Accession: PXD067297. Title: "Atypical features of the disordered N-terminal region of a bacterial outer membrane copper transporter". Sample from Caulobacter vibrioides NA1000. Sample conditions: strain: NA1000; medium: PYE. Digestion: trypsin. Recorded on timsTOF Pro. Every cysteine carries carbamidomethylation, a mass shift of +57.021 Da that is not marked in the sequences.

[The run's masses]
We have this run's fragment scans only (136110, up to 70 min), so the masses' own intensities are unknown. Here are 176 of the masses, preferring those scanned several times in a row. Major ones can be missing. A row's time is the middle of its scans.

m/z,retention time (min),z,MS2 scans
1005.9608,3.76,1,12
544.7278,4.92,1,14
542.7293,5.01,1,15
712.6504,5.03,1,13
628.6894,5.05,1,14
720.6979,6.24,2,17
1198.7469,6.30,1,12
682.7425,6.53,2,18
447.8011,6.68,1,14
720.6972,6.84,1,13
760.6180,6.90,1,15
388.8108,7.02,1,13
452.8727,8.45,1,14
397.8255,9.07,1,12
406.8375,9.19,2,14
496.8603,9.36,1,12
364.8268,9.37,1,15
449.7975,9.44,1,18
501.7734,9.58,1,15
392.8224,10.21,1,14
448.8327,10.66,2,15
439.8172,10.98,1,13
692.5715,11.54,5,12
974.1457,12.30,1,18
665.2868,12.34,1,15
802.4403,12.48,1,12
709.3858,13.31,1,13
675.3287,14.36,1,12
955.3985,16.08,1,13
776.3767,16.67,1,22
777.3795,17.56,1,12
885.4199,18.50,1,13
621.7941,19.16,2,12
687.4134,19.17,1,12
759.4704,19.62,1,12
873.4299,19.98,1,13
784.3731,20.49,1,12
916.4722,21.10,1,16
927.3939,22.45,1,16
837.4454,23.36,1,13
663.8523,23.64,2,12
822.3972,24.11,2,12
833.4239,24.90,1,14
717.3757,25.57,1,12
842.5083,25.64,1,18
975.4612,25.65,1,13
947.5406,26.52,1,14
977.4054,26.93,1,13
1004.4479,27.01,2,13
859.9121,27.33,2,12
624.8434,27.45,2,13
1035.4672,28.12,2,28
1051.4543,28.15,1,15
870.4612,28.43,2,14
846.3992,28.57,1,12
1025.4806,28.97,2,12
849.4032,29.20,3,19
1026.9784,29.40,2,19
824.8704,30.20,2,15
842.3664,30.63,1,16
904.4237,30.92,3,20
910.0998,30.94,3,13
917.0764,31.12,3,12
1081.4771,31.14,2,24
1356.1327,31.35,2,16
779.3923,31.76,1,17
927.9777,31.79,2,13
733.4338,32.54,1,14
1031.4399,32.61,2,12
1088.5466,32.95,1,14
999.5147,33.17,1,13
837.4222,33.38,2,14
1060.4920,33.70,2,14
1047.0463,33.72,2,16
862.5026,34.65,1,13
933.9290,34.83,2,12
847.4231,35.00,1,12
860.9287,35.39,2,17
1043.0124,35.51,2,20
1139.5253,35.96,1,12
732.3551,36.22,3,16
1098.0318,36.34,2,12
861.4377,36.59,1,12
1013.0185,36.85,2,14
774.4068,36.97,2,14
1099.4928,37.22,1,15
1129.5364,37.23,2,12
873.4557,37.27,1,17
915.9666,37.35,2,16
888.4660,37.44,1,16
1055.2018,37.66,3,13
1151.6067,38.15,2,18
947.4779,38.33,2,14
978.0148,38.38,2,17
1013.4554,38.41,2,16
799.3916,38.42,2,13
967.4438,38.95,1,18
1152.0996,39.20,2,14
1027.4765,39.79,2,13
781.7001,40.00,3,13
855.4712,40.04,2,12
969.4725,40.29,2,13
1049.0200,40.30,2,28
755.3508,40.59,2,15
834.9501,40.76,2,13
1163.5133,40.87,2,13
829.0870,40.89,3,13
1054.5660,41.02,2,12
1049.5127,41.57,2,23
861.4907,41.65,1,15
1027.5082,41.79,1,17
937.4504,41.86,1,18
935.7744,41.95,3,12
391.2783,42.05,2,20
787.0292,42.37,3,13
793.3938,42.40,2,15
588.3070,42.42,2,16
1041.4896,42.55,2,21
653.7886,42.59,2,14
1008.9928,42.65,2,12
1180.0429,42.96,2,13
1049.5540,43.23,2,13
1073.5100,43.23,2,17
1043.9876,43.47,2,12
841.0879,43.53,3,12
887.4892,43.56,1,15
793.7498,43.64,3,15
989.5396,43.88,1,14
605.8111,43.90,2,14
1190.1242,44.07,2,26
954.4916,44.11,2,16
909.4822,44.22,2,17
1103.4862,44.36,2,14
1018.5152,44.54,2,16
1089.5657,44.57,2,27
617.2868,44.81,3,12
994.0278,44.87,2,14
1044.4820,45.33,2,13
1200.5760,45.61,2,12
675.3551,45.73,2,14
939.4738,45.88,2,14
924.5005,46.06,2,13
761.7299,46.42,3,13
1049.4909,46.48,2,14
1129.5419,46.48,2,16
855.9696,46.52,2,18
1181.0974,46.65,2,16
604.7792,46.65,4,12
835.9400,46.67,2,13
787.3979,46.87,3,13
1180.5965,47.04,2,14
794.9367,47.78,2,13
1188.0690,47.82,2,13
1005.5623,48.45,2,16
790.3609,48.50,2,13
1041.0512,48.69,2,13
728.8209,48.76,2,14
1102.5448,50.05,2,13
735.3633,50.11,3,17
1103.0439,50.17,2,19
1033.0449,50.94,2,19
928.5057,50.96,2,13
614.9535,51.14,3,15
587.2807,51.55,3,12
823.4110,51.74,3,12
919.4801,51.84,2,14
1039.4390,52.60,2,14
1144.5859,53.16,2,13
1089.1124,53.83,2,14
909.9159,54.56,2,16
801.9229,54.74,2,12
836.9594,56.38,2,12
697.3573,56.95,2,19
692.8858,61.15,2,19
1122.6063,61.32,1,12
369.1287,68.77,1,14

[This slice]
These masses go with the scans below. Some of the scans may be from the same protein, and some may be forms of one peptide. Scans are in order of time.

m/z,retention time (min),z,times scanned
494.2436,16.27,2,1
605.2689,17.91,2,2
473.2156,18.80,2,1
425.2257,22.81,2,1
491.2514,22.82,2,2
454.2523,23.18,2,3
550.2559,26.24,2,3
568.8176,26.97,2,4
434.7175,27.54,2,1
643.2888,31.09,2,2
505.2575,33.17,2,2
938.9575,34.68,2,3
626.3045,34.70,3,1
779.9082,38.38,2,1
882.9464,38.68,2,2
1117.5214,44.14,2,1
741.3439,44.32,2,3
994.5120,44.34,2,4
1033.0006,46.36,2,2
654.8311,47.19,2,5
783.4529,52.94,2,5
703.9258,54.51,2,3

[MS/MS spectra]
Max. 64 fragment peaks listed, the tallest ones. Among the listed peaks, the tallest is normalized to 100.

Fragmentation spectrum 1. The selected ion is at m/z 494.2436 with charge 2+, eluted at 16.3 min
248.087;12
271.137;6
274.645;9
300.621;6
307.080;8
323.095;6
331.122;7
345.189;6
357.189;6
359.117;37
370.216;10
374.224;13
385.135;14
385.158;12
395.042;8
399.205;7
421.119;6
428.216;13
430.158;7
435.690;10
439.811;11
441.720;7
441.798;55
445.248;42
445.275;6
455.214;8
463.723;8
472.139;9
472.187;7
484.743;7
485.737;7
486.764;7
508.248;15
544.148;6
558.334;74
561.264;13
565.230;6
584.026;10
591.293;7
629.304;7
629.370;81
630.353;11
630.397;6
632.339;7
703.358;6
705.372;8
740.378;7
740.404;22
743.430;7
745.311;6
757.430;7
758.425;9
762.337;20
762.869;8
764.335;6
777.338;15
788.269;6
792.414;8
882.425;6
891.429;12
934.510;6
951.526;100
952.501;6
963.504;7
Ion assignments: 445.248 = y4+ | 558.334 = y5+ | 629.370 = y6+ | 757.430 = y7+ | 359.117 = b3+ | 430.158 = b4+ | 357.189 = y3-NH3+ | 740.404 = y7-NH3+ | 428.216 = y8-NH3++ | 331.122 = a3+ | 485.737 = parent-NH3++ | 271.137 = internal AQA
Peptide: DDQALAQAR
Certainty: very high, 99%
Close rivals: none in contention
From: DNA polymerase III, chi subunit (CCNA_01764, A0A0H3C8Z4)

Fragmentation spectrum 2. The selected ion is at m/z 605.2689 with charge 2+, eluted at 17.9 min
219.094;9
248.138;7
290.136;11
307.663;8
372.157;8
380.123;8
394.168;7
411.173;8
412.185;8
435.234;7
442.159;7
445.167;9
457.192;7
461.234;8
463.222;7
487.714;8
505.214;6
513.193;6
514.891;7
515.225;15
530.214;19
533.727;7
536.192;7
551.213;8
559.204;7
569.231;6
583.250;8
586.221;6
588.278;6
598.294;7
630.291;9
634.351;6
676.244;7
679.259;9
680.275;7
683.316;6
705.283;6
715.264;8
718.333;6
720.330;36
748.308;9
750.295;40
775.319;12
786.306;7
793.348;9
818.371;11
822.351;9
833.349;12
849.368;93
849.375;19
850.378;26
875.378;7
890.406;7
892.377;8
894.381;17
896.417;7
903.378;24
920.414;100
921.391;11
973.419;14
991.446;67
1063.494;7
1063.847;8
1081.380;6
Ion assignments: 219.094 = y2+ | 290.136 = y3+ | 748.308 = y8+ | 720.330 = b8+ | 849.375 = b9+ | 920.414 = b10+ | 991.446 = b11+ | 588.278 = b7-H2O+ | 903.378 = b10-NH3+
Peptide: VAAGYSGNEAAAE
Certainty: moderate, 65%
Close rivals: other, very low, 35%
From: Acetoacetyl-CoA reductase (CCNA_00545, A0A0H3C629), if the peptide is right

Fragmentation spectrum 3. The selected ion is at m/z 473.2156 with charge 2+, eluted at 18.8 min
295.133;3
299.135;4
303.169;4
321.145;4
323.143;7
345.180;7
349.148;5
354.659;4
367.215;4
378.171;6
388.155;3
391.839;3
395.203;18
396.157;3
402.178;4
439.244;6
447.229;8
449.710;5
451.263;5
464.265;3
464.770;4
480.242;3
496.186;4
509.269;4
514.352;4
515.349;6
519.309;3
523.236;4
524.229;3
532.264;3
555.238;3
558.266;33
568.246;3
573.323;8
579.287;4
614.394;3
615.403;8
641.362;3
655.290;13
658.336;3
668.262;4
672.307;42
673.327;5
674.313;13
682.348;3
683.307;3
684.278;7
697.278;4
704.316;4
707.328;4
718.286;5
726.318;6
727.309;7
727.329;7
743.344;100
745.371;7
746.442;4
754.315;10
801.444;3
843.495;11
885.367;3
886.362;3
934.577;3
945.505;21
Ion assignments: 395.203 = y3+ | 558.266 = y4+ | 672.307 = y5+ | 743.344 = y6+ | 378.171 = y3-NH3+ | 655.290 = y5-NH3+ | 726.318 = y6-NH3+ | 697.278 = b6-NH3+ | 349.148 = internal ANY
Peptide: AMANYYGR
Certainty: very high, 99%
Close rivals: none in contention
From: Aminotransferase (CCNA_01446, A0A0H3C7C8)

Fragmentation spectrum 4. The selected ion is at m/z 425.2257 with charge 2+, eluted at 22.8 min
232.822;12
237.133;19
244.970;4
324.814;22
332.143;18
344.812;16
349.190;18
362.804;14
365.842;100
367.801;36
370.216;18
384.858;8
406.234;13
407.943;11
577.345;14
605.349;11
Ion assignments: 332.143 = y3+ | 237.133 = b2+ | 605.349 = b6+ | 577.345 = a6+
Peptide: HVPALSPE
Certainty: low, 50%
Close rivals: other, low, 50%
From: Aminotransferase (CCNA_01446, A0A0H3C7C8), if the peptide is right

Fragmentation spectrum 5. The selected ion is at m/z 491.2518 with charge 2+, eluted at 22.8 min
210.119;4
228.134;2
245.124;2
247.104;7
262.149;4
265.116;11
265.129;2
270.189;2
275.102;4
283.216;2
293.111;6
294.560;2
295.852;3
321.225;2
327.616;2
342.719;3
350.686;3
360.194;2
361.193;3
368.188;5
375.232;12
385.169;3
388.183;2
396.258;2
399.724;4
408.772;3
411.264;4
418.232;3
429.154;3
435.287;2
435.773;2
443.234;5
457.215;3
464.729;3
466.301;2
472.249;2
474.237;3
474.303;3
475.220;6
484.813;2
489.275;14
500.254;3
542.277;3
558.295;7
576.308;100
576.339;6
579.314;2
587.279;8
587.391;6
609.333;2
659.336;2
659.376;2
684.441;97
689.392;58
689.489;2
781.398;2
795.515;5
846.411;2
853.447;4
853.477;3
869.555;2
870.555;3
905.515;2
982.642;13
Ion assignments: 262.149 = y2+ | 375.232 = y3+ | 489.275 = y4+ | 576.308 = y5+ | 689.392 = y6+ | 293.111 = b2+ | 245.124 = y2-NH3+ | 472.249 = y4-NH3+ | 558.295 = y5-H2O+ | 275.102 = b2-H2O+ | 388.183 = b3-H2O+ | 475.220 = b4-H2O+ | 265.116 = a2+ | 228.134 = internal NI
Peptide: EYLSNISR
Certainty: very high, 99%
Close rivals: none in contention
From: Aminotransferase (CCNA_01446, A0A0H3C7C8)

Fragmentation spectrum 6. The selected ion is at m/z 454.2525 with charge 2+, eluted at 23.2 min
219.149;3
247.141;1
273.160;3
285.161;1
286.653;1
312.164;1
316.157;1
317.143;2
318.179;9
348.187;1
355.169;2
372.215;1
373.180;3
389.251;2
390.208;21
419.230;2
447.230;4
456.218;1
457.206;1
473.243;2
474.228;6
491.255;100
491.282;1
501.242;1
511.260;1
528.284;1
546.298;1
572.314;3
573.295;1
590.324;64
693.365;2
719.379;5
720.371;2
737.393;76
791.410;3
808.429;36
Ion assignments: 390.208 = y4+ | 491.255 = y5+ | 590.324 = y6+ | 737.393 = y7+ | 808.429 = y8+ | 318.179 = b3+ | 316.157 = y3-NH3+ | 373.180 = y4-NH3+ | 473.243 = y5-H2O+ | 474.228 = y5-NH3+ | 572.314 = y6-H2O+ | 573.295 = y6-NH3+ | 719.379 = y7-H2O+ | 720.371 = y7-NH3+ | 219.149 = internal FV-CO | 247.141 = internal FV | 317.143 = internal TGGT | 419.230 = internal AFVT
Peptide: VAFVTGGTR
Certainty: very high, 99%
Close rivals: none in contention
From: Acetoacetyl-CoA reductase (CCNA_00545, A0A0H3C629)

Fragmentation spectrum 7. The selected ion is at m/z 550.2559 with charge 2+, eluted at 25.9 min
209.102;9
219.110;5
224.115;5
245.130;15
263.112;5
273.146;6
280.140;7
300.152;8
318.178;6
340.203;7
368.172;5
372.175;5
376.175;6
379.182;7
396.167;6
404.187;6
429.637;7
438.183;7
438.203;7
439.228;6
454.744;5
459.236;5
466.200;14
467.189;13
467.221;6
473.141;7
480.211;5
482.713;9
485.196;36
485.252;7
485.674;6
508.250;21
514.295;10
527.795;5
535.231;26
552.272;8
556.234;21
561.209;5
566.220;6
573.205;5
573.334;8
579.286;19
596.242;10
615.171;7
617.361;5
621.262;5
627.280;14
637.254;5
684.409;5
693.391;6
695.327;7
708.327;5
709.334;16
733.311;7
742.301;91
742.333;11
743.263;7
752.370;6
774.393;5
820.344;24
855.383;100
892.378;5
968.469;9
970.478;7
Ion assignments: 485.196 = y4+ | 556.234 = y5+ | 627.280 = y6+ | 742.301 = y7+ | 855.383 = y8+ | 968.469 = y9+ | 245.130 = b2+ | 752.370 = b7+ | 467.189 = y4-H2O+ | 340.203 = b3-H2O+ | 209.102 = internal AH | 280.140 = internal AAH | 300.152 = internal IDA
Peptide: MLIDAAHAEE
Certainty: very high, 99%
Close rivals: none in contention
From: Ribonuclease E (rne, A0A0H3CAR6)

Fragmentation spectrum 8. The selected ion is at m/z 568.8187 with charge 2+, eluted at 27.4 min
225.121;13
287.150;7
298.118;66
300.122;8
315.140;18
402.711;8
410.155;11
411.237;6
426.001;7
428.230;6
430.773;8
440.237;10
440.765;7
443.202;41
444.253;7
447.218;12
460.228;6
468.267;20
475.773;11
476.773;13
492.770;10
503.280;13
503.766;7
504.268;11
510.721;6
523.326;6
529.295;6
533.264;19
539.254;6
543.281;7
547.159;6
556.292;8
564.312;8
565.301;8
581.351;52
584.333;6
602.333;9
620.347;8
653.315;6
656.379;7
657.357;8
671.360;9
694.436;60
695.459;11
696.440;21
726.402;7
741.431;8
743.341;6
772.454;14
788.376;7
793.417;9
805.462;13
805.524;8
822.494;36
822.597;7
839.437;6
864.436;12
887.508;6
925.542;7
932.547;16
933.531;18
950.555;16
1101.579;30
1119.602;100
Ion assignments: 468.267 = y4+ | 581.351 = y5+ | 694.436 = y6+ | 822.494 = y7+ | 950.555 = y8+ | 475.773 = y8++ | 315.140 = b2+ | 443.202 = b3+ | 556.292 = b4+ | 726.402 = b6+ | 805.462 = y7-NH3+ | 933.531 = y8-NH3+ | 298.118 = b2-NH3+ | 539.254 = b4-NH3+ | 287.150 = a2+
Peptide: WQQLLGHVR
Certainty: very high, 99%
Close rivals: none in contention
From: DUF3253 domain-containing protein (CCNA_03897, A0A0H3ICZ1)

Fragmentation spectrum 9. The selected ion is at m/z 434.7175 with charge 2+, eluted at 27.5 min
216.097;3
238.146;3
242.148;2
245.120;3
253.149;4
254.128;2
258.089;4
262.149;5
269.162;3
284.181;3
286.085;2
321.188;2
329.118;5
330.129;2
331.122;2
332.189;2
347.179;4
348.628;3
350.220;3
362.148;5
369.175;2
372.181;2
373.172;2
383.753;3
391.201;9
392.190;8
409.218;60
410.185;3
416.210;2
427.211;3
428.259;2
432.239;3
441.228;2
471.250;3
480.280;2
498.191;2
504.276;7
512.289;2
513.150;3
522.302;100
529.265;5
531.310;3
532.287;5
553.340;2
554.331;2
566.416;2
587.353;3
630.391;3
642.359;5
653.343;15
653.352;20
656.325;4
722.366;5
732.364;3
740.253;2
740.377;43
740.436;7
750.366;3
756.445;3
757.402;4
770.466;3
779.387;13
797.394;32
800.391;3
Ion assignments: 262.149 = y2+ | 409.218 = y3+ | 522.302 = y4+ | 653.343 = y5+ | 740.377 = y6+ | 797.394 = y7+ | 216.097 = b3+ | 392.190 = y3-NH3+ | 722.366 = y6-H2O+ | 779.387 = y7-H2O+
Peptide: AGSMLFSR
Certainty: very high, 99%
Close rivals: none in contention
From: Aminotransferase (CCNA_01446, A0A0H3C7C8)

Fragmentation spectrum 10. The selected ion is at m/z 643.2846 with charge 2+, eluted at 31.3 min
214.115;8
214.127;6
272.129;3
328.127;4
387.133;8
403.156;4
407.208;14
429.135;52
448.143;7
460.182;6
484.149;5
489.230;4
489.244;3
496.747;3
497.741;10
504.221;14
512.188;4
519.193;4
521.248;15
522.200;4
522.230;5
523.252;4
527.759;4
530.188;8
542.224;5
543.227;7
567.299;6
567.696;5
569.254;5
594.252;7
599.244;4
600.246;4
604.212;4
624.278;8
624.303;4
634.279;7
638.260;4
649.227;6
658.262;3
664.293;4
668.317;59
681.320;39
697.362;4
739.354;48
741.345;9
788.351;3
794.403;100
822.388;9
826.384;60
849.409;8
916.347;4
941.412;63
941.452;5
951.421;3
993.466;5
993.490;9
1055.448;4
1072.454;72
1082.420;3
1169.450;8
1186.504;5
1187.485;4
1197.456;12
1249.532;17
Ion assignments: 407.208 = y3+ | 521.248 = y4+ | 668.317 = y5+ | 739.354 = y6+ | 826.384 = y7+ | 941.412 = y8+ | 1072.454 = y9+ | 1186.504 = y10+ | 214.115 = b2+ | 460.182 = b4+ | 504.221 = y4-NH3+ | 328.127 = b3-NH3+ | 530.188 = b5-NH3+ | 600.246 = b6-H2O+ | 634.279 = parent-H2O++
Peptide: VNMDSAFNMTR
Certainty: very high, 99%
Close rivals: none in contention
From: Acetoacetyl-CoA reductase (CCNA_00545, A0A0H3C629)

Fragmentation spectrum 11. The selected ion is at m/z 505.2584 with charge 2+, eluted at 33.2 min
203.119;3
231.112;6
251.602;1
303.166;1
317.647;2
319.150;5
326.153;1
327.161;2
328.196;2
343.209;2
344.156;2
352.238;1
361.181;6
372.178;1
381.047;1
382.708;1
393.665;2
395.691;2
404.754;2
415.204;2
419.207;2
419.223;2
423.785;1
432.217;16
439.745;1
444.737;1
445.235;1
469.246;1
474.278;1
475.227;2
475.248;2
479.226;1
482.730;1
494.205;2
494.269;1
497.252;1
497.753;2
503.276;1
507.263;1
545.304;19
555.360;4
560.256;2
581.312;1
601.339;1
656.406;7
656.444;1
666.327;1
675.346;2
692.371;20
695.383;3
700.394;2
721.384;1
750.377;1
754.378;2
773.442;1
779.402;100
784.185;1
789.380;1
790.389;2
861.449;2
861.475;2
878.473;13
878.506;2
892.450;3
Ion assignments: 361.181 = y3+ | 432.217 = y4+ | 545.304 = y5+ | 692.371 = y6+ | 779.402 = y7+ | 878.473 = y8+ | 439.745 = y8++ | 231.112 = b2+ | 344.156 = y3-NH3+ | 675.346 = y6-NH3+ | 861.449 = y8-NH3+ | 203.119 = a2+
Peptide: MVSFLAGER
Certainty: very high, 99%
Close rivals: none in contention
From: Acetoacetyl-CoA reductase (CCNA_00545, A0A0H3C629)

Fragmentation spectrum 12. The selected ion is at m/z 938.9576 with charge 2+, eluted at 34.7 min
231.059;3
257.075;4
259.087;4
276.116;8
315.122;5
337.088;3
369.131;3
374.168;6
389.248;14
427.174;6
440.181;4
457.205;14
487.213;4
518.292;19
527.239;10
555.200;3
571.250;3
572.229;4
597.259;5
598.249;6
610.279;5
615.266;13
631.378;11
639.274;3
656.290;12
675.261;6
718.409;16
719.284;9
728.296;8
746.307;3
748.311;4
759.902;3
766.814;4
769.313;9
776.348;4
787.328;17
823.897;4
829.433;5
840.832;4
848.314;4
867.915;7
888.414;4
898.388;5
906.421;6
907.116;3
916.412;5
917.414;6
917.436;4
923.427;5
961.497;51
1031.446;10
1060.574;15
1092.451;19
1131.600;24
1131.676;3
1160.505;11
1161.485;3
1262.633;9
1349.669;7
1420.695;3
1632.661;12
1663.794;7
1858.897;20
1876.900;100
Ion assignments: 389.248 = y3+ | 518.292 = y4+ | 631.378 = y5+ | 718.409 = y6+ | 961.497 = y8+ | 1060.574 = y9+ | 1131.600 = y10+ | 1262.633 = y11+ | 1349.669 = y12+ | 1420.695 = y13+ | 1663.794 = y15+ | 867.915 = y16++ | 457.205 = b5+ | 615.266 = b7+ | 746.307 = b8+ | 916.412 = b10+ | 1031.446 = b11+ | 829.433 = y7-NH3+ | 823.897 = y15-NH3++ | 440.181 = b5-NH3+ | 597.259 = b7-H2O+ | 598.249 = b7-NH3+ | 728.296 = b8-H2O+ | 1876.900 = parent+
Peptide: AAAQDASMAVDQSIETIR
Certainty: very high, 99%
Close rivals: none in contention
From: Protein translocase subunit SecD (secD, A0A0H3C9Q4)

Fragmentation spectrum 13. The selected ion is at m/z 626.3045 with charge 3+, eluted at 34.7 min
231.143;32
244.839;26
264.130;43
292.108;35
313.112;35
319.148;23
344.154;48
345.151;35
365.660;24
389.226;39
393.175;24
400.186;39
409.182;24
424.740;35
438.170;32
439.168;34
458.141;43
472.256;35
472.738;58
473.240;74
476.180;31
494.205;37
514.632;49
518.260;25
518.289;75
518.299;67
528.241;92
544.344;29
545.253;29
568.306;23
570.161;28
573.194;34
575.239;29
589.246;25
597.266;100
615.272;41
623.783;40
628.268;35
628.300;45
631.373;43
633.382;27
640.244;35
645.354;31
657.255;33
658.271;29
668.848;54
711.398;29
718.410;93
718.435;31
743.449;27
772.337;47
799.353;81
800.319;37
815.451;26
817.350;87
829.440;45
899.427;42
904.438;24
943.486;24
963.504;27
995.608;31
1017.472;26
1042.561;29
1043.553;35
The same neutral mass as scan 12, at another charge and at about the same time. The peaks in common include that scan's b7+, y4+, y5+ and y6+.
Ion assignments: 518.289 = y4+ | 631.373 = y5+ | 718.410 = y6+ | 528.241 = b6+ | 615.272 = b7+ | 817.350 = b9+ | 829.440 = y7-NH3+ | 943.486 = y8-H2O+ | 472.738 = y8-NH3++ | 1042.561 = y9-H2O+ | 597.266 = b7-H2O+ | 800.319 = b9-NH3+
Peptide: AAAQDASMAVDQSIETIR
Certainty: high, 90%
Close rivals: none in contention
From: Protein translocase subunit SecD (secD, A0A0H3C9Q4)

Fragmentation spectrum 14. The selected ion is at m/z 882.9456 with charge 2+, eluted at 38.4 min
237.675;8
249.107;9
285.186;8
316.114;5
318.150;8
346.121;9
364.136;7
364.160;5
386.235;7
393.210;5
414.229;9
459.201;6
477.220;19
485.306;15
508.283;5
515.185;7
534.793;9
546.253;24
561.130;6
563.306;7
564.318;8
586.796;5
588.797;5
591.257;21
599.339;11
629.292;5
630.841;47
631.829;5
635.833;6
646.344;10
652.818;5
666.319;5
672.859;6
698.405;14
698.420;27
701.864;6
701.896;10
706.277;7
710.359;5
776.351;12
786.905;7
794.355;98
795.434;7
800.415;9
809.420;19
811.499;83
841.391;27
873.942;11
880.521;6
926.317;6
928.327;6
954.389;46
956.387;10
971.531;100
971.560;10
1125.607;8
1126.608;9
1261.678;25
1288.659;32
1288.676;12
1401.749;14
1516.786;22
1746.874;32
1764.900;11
Ion assignments: 249.107 = y2+ | 364.136 = y3+ | 477.220 = y4+ | 794.355 = y7+ | 954.389 = y8+ | 386.235 = b4+ | 485.306 = b5+ | 599.339 = b6+ | 698.420 = b7+ | 811.499 = b8+ | 971.531 = b9+ | 534.793 = b10++ | 1125.607 = b11+ | 563.306 = b11++ | 1288.676 = b12+ | 1401.749 = b13+ | 1516.786 = b14+ | 809.420 = b15++ | 346.121 = y3-H2O+ | 459.201 = y4-H2O+ | 776.351 = y7-H2O+ | 635.833 = b12-H2O++ | 800.415 = b15-H2O++ | 873.942 = parent-H2O++ | 546.253 = internal PGYID | 1126.608 = b11+ iso1
Peptide: KGVTVNVICPGYIDTE
Certainty: very high, 99%
Close rivals: none in contention
From: Acetoacetyl-CoA reductase (CCNA_00545, A0A0H3C629)

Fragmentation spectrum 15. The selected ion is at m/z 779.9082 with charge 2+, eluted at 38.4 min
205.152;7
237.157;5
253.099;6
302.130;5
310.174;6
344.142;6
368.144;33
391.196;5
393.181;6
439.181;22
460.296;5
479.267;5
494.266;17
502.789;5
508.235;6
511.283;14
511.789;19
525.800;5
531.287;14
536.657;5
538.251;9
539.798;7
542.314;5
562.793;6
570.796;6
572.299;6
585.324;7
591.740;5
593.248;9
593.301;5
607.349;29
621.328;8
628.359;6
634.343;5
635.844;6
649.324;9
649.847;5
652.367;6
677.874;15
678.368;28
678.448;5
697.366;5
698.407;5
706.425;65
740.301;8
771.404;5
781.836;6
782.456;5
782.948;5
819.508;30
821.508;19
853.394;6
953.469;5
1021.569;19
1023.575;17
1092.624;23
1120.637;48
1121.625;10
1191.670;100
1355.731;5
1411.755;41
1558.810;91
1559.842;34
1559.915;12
Ion assignments: 368.144 = y3+ | 439.181 = y4+ | 538.251 = y5+ | 740.301 = y7+ | 853.394 = y8+ | 494.266 = b4+ | 607.349 = b5+ | 706.425 = b6+ | 819.508 = b7+ | 1021.569 = b9+ | 511.283 = b9++ | 1120.637 = b10+ | 1191.670 = b11+ | 677.874 = b12++ | 1411.755 = b13+ | 697.366 = b13-H2O++ | 771.404 = parent-NH3++ | 1558.810 = parent+ | 391.196 = internal VAYG
Peptide: KHDLLVISDVAYGE
Certainty: very high, 99%
Close rivals: none in contention
From: Aminotransferase (CCNA_01446, A0A0H3C7C8)

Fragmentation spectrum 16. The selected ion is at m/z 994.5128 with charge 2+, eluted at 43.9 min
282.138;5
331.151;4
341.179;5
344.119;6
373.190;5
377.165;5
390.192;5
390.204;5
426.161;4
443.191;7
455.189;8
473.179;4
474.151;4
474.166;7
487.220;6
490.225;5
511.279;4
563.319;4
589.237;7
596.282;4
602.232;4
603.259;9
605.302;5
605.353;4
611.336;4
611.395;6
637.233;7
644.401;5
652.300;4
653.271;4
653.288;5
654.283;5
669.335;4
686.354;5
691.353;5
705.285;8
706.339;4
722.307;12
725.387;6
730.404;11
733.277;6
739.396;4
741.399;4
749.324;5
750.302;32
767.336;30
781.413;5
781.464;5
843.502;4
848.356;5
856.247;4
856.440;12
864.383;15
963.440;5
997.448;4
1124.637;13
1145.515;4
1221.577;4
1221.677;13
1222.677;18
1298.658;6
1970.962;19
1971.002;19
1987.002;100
Ion assignments: 390.204 = y4+ | 730.404 = y7+ | 843.502 = y8+ | 1124.637 = y11+ | 1221.677 = y12+ | 611.336 = y12++ | 725.387 = y14++ | 856.440 = y16++ | 653.288 = b5+ | 767.336 = b6+ | 864.383 = b7+ | 1145.515 = b10+ | 749.324 = b6-H2O+ | 750.302 = b6-NH3+ | 344.119 = internal DNN | 426.161 = internal YFD | 1222.677 = y12+ iso1
Peptide: IYFDNNPPPSILQVDGAK
Certainty: high, 90%
Close rivals: none in contention
From: Aminotransferase (CCNA_01446, A0A0H3C7C8)

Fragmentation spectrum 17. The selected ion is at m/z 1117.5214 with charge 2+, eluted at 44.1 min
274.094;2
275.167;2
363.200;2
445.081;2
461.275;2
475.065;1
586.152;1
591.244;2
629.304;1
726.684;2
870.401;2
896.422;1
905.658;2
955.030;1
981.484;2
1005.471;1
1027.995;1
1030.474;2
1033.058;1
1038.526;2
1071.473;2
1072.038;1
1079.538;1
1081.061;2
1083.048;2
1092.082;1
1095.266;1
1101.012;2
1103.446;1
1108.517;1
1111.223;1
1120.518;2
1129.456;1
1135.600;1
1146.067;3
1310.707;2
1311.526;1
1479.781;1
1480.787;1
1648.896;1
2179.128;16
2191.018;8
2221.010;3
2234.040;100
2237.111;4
Ion assignments: none
Peptide: no reliable match

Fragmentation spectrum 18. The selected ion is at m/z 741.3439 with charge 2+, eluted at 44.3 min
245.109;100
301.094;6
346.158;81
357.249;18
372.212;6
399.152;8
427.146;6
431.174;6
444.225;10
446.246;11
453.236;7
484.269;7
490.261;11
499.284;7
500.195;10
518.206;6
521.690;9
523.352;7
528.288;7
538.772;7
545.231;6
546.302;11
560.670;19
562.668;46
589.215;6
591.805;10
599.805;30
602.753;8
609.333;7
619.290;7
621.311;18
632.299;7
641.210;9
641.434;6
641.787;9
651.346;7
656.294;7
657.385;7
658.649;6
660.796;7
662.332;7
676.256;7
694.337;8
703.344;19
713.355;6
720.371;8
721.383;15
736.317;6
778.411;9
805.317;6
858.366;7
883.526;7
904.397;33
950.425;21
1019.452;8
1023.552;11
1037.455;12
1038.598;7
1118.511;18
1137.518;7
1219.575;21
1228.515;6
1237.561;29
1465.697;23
Ion assignments: 245.109 = y2+ | 346.158 = y3+ | 490.261 = b4+ | 621.311 = b5+ | 720.371 = b6+ | 950.425 = b8+ | 1037.455 = b9+ | 1237.561 = b11+ | 703.344 = b6-NH3+ | 1019.452 = b9-H2O+ | 1118.511 = b10-H2O+ | 1219.575 = b11-H2O+
Peptide: LTFQMVDDSVTPE
Certainty: very high, 99%
Close rivals: none in contention
From: Protein translocase subunit SecD (secD, A0A0H3C9Q4)

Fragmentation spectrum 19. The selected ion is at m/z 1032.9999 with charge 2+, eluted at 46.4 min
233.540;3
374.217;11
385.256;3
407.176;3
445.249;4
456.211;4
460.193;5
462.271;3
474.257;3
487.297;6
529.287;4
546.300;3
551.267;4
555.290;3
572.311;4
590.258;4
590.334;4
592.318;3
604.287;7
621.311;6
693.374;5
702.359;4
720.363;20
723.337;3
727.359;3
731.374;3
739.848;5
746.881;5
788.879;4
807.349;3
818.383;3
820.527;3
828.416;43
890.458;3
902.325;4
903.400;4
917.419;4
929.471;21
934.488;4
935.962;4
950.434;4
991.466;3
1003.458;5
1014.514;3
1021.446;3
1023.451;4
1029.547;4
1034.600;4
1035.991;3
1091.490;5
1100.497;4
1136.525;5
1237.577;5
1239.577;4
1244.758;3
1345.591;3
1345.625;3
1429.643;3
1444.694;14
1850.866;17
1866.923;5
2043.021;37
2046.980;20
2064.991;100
Against scan 18, the neutral mass is about 583.31 Da heavier. Shared peaks include scan 18's b5+, b6+, b8+ and b11+. Shifted by that mass: scan 18's y2+ to 828.416 (y8+ here), y3+ to 929.471 (y9+ here).
Ion assignments: 374.217 = y4+ | 487.297 = y5+ | 731.374 = y7+ | 828.416 = y8+ | 929.471 = y9+ | 1345.625 = y13+ | 1444.694 = y14+ | 1850.866 = y17+ | 621.311 = b5+ | 720.363 = b6+ | 950.434 = b8+ | 1136.525 = b10+ | 1237.577 = b11+ | 917.419 = y17-NH3++ | 604.287 = b5-NH3+ | 702.359 = b6-H2O+ | 818.383 = b7-NH3+ | 2064.991 = parent+ | 407.176 = internal FQM
Peptide: LTFQMVDDSVTPEDIAAGR
Certainty: very high, 99%
Close rivals: none in contention
From: Protein translocase subunit SecD (secD, A0A0H3C9Q4)

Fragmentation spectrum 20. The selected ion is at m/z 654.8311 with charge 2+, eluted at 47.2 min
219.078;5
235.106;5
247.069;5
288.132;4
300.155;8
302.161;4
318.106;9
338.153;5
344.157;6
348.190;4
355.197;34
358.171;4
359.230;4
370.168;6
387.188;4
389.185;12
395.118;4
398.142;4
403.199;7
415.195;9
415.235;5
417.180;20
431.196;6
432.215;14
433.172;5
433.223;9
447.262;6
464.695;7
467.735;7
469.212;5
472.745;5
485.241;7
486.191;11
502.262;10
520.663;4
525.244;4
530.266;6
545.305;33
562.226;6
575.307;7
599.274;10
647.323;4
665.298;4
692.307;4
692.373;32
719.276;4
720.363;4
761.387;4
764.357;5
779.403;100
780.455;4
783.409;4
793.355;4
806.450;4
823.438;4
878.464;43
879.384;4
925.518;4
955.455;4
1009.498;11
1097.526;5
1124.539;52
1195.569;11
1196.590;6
Against scan 11, this peptide measures about 299.15 Da heavier. Recurring here: scan 11's y4+, y5+, y6+, y7+ and y8+. Shifted by that mass: that scan's b2+ to 530.266 (b5+ here).
Ion assignments: 432.215 = y4+ | 545.305 = y5+ | 692.373 = y6+ | 779.403 = y7+ | 878.464 = y8+ | 1009.498 = y9+ | 1124.539 = y10+ | 1195.569 = y11+ | 300.155 = b3+ | 431.196 = b4+ | 530.266 = b5+ | 764.357 = b7+ | 344.157 = y3-NH3+ | 415.195 = y4-NH3+ | 761.387 = y7-H2O+ | 599.274 = b6-H2O+ | 403.199 = a4+ | 235.106 = internal SF | 348.190 = internal SFL | 417.180 = internal ADMV | 433.172 = internal DMVS | 447.262 = internal VSFL
Peptide: IADMVSFLAGER
Certainty: very high, 99%
Close rivals: none in contention
From: Acetoacetyl-CoA reductase (CCNA_00545, A0A0H3C629)

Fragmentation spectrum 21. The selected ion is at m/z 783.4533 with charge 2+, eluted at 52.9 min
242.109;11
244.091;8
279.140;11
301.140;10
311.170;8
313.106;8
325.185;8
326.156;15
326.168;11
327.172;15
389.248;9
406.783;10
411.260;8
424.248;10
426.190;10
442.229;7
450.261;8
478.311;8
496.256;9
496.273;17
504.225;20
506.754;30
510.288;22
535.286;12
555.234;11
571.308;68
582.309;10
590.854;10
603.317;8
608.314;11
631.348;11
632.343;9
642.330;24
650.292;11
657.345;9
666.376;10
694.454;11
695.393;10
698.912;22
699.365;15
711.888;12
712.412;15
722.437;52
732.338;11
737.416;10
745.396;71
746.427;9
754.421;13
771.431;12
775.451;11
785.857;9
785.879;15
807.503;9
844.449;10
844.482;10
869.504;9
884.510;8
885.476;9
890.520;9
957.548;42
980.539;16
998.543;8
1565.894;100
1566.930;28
Ion assignments: 389.248 = y3+ | 631.348 = y6+ | 745.396 = y7+ | 844.449 = y8+ | 957.548 = y9+ | 496.273 = b5+ | 722.437 = b7+ | 1565.894 = parent+ | 326.168 = internal PID
Peptide: LGPIDILVNNAGITR
Certainty: high, 90%
Close rivals: none in contention
From: Acetoacetyl-CoA reductase (CCNA_00545, A0A0H3C629)

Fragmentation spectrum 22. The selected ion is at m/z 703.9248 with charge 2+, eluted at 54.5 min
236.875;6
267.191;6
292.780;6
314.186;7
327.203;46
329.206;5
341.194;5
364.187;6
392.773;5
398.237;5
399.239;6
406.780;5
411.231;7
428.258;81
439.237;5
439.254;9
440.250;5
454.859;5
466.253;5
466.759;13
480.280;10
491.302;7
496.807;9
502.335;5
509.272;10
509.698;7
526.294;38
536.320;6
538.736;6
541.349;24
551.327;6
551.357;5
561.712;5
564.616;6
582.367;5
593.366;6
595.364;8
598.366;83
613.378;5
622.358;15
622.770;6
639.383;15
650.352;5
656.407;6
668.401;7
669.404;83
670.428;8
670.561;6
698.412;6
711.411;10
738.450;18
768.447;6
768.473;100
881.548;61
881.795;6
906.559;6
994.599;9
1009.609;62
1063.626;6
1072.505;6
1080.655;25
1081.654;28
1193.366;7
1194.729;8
Ion assignments: 428.258 = y4+ | 541.349 = y5+ | 598.366 = y6+ | 669.404 = y7+ | 768.473 = y8+ | 881.548 = y9+ | 1009.609 = y10+ | 1080.655 = y11+ | 327.203 = b3+ | 398.237 = b4+ | 526.294 = b5+ | 639.383 = b6+ | 738.450 = b7+ | 314.186 = y3-NH3+ | 411.231 = y4-NH3+ | 496.807 = y10-NH3++ | 1063.626 = y11-NH3+ | 509.272 = b5-NH3+ | 622.358 = b6-NH3+ | 1081.654 = y11+ iso1
Peptide: NVLAQIVAGIPVGR
Certainty: very high, 99%
Close rivals: none in contention
From: Acetoacetyl-CoA reductase (CCNA_00545, A0A0H3C629)

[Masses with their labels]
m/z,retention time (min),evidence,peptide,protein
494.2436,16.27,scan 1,DDQALAQAR,"DNA polymerase III, chi subunit (A0A0H3C8Z4)"
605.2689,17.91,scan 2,VAAGYSGNEAAAE (uncertain),"Acetoacetyl-CoA reductase (A0A0H3C629), if the peptide is right"
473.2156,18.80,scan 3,AMANYYGR,Aminotransferase (A0A0H3C7C8)
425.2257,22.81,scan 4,HVPALSPE (uncertain),"Aminotransferase (A0A0H3C7C8), if the peptide is right"
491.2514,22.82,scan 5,EYLSNISR,Aminotransferase (A0A0H3C7C8)
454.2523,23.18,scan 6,VAFVTGGTR,Acetoacetyl-CoA reductase (A0A0H3C629)
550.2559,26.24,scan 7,MLIDAAHAEE,rne
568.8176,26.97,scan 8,WQQLLGHVR,DUF3253 domain-containing protein (A0A0H3ICZ1)
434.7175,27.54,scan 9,AGSMLFSR,Aminotransferase (A0A0H3C7C8)
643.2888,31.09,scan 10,VNMDSAFNMTR,Acetoacetyl-CoA reductase (A0A0H3C629)
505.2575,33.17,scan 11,MVSFLAGER,Acetoacetyl-CoA reductase (A0A0H3C629)
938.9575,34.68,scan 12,AAAQDASMAVDQSIETIR,secD
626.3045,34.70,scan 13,AAAQDASMAVDQSIETIR,secD
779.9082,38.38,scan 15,KHDLLVISDVAYGE,Aminotransferase (A0A0H3C7C8)
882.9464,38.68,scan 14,KGVTVNVICPGYIDTE,Acetoacetyl-CoA reductase (A0A0H3C629)
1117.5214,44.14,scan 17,no label,-
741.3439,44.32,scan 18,LTFQMVDDSVTPE,secD
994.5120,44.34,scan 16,IYFDNNPPPSILQVDGAK,Aminotransferase (A0A0H3C7C8)
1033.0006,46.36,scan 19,LTFQMVDDSVTPEDIAAGR,secD
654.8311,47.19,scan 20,IADMVSFLAGER,Acetoacetyl-CoA reductase (A0A0H3C629)
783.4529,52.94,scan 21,LGPIDILVNNAGITR,Acetoacetyl-CoA reductase (A0A0H3C629)
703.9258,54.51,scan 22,NVLAQIVAGIPVGR,Acetoacetyl-CoA reductase (A0A0H3C629)

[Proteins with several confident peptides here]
- Scans 3, 5, 9, 15 and 16: 5 peptides of Aminotransferase (CCNA_01446, A0A0H3C7C8). These scans cover residues 77-84, 151-158, 197-228 and 336-343 of its 406 residues. Scan 4 may belong here too.
- Scans 6, 10, 11, 14, 20, 21 and 22: 7 peptides of Acetoacetyl-CoA reductase (CCNA_00545, A0A0H3C629). These scans cover residues 4-12, 73-87, 105-115, 168-183, 191-204 and 211-222 of its 240 residues. Scan 2 may belong here too.
- Scans 12, 13, 18 and 19: 3 peptides of Protein translocase subunit SecD (secD, A0A0H3C9Q4). These scans cover residues 151-168 and 212-230 of its 532 residues.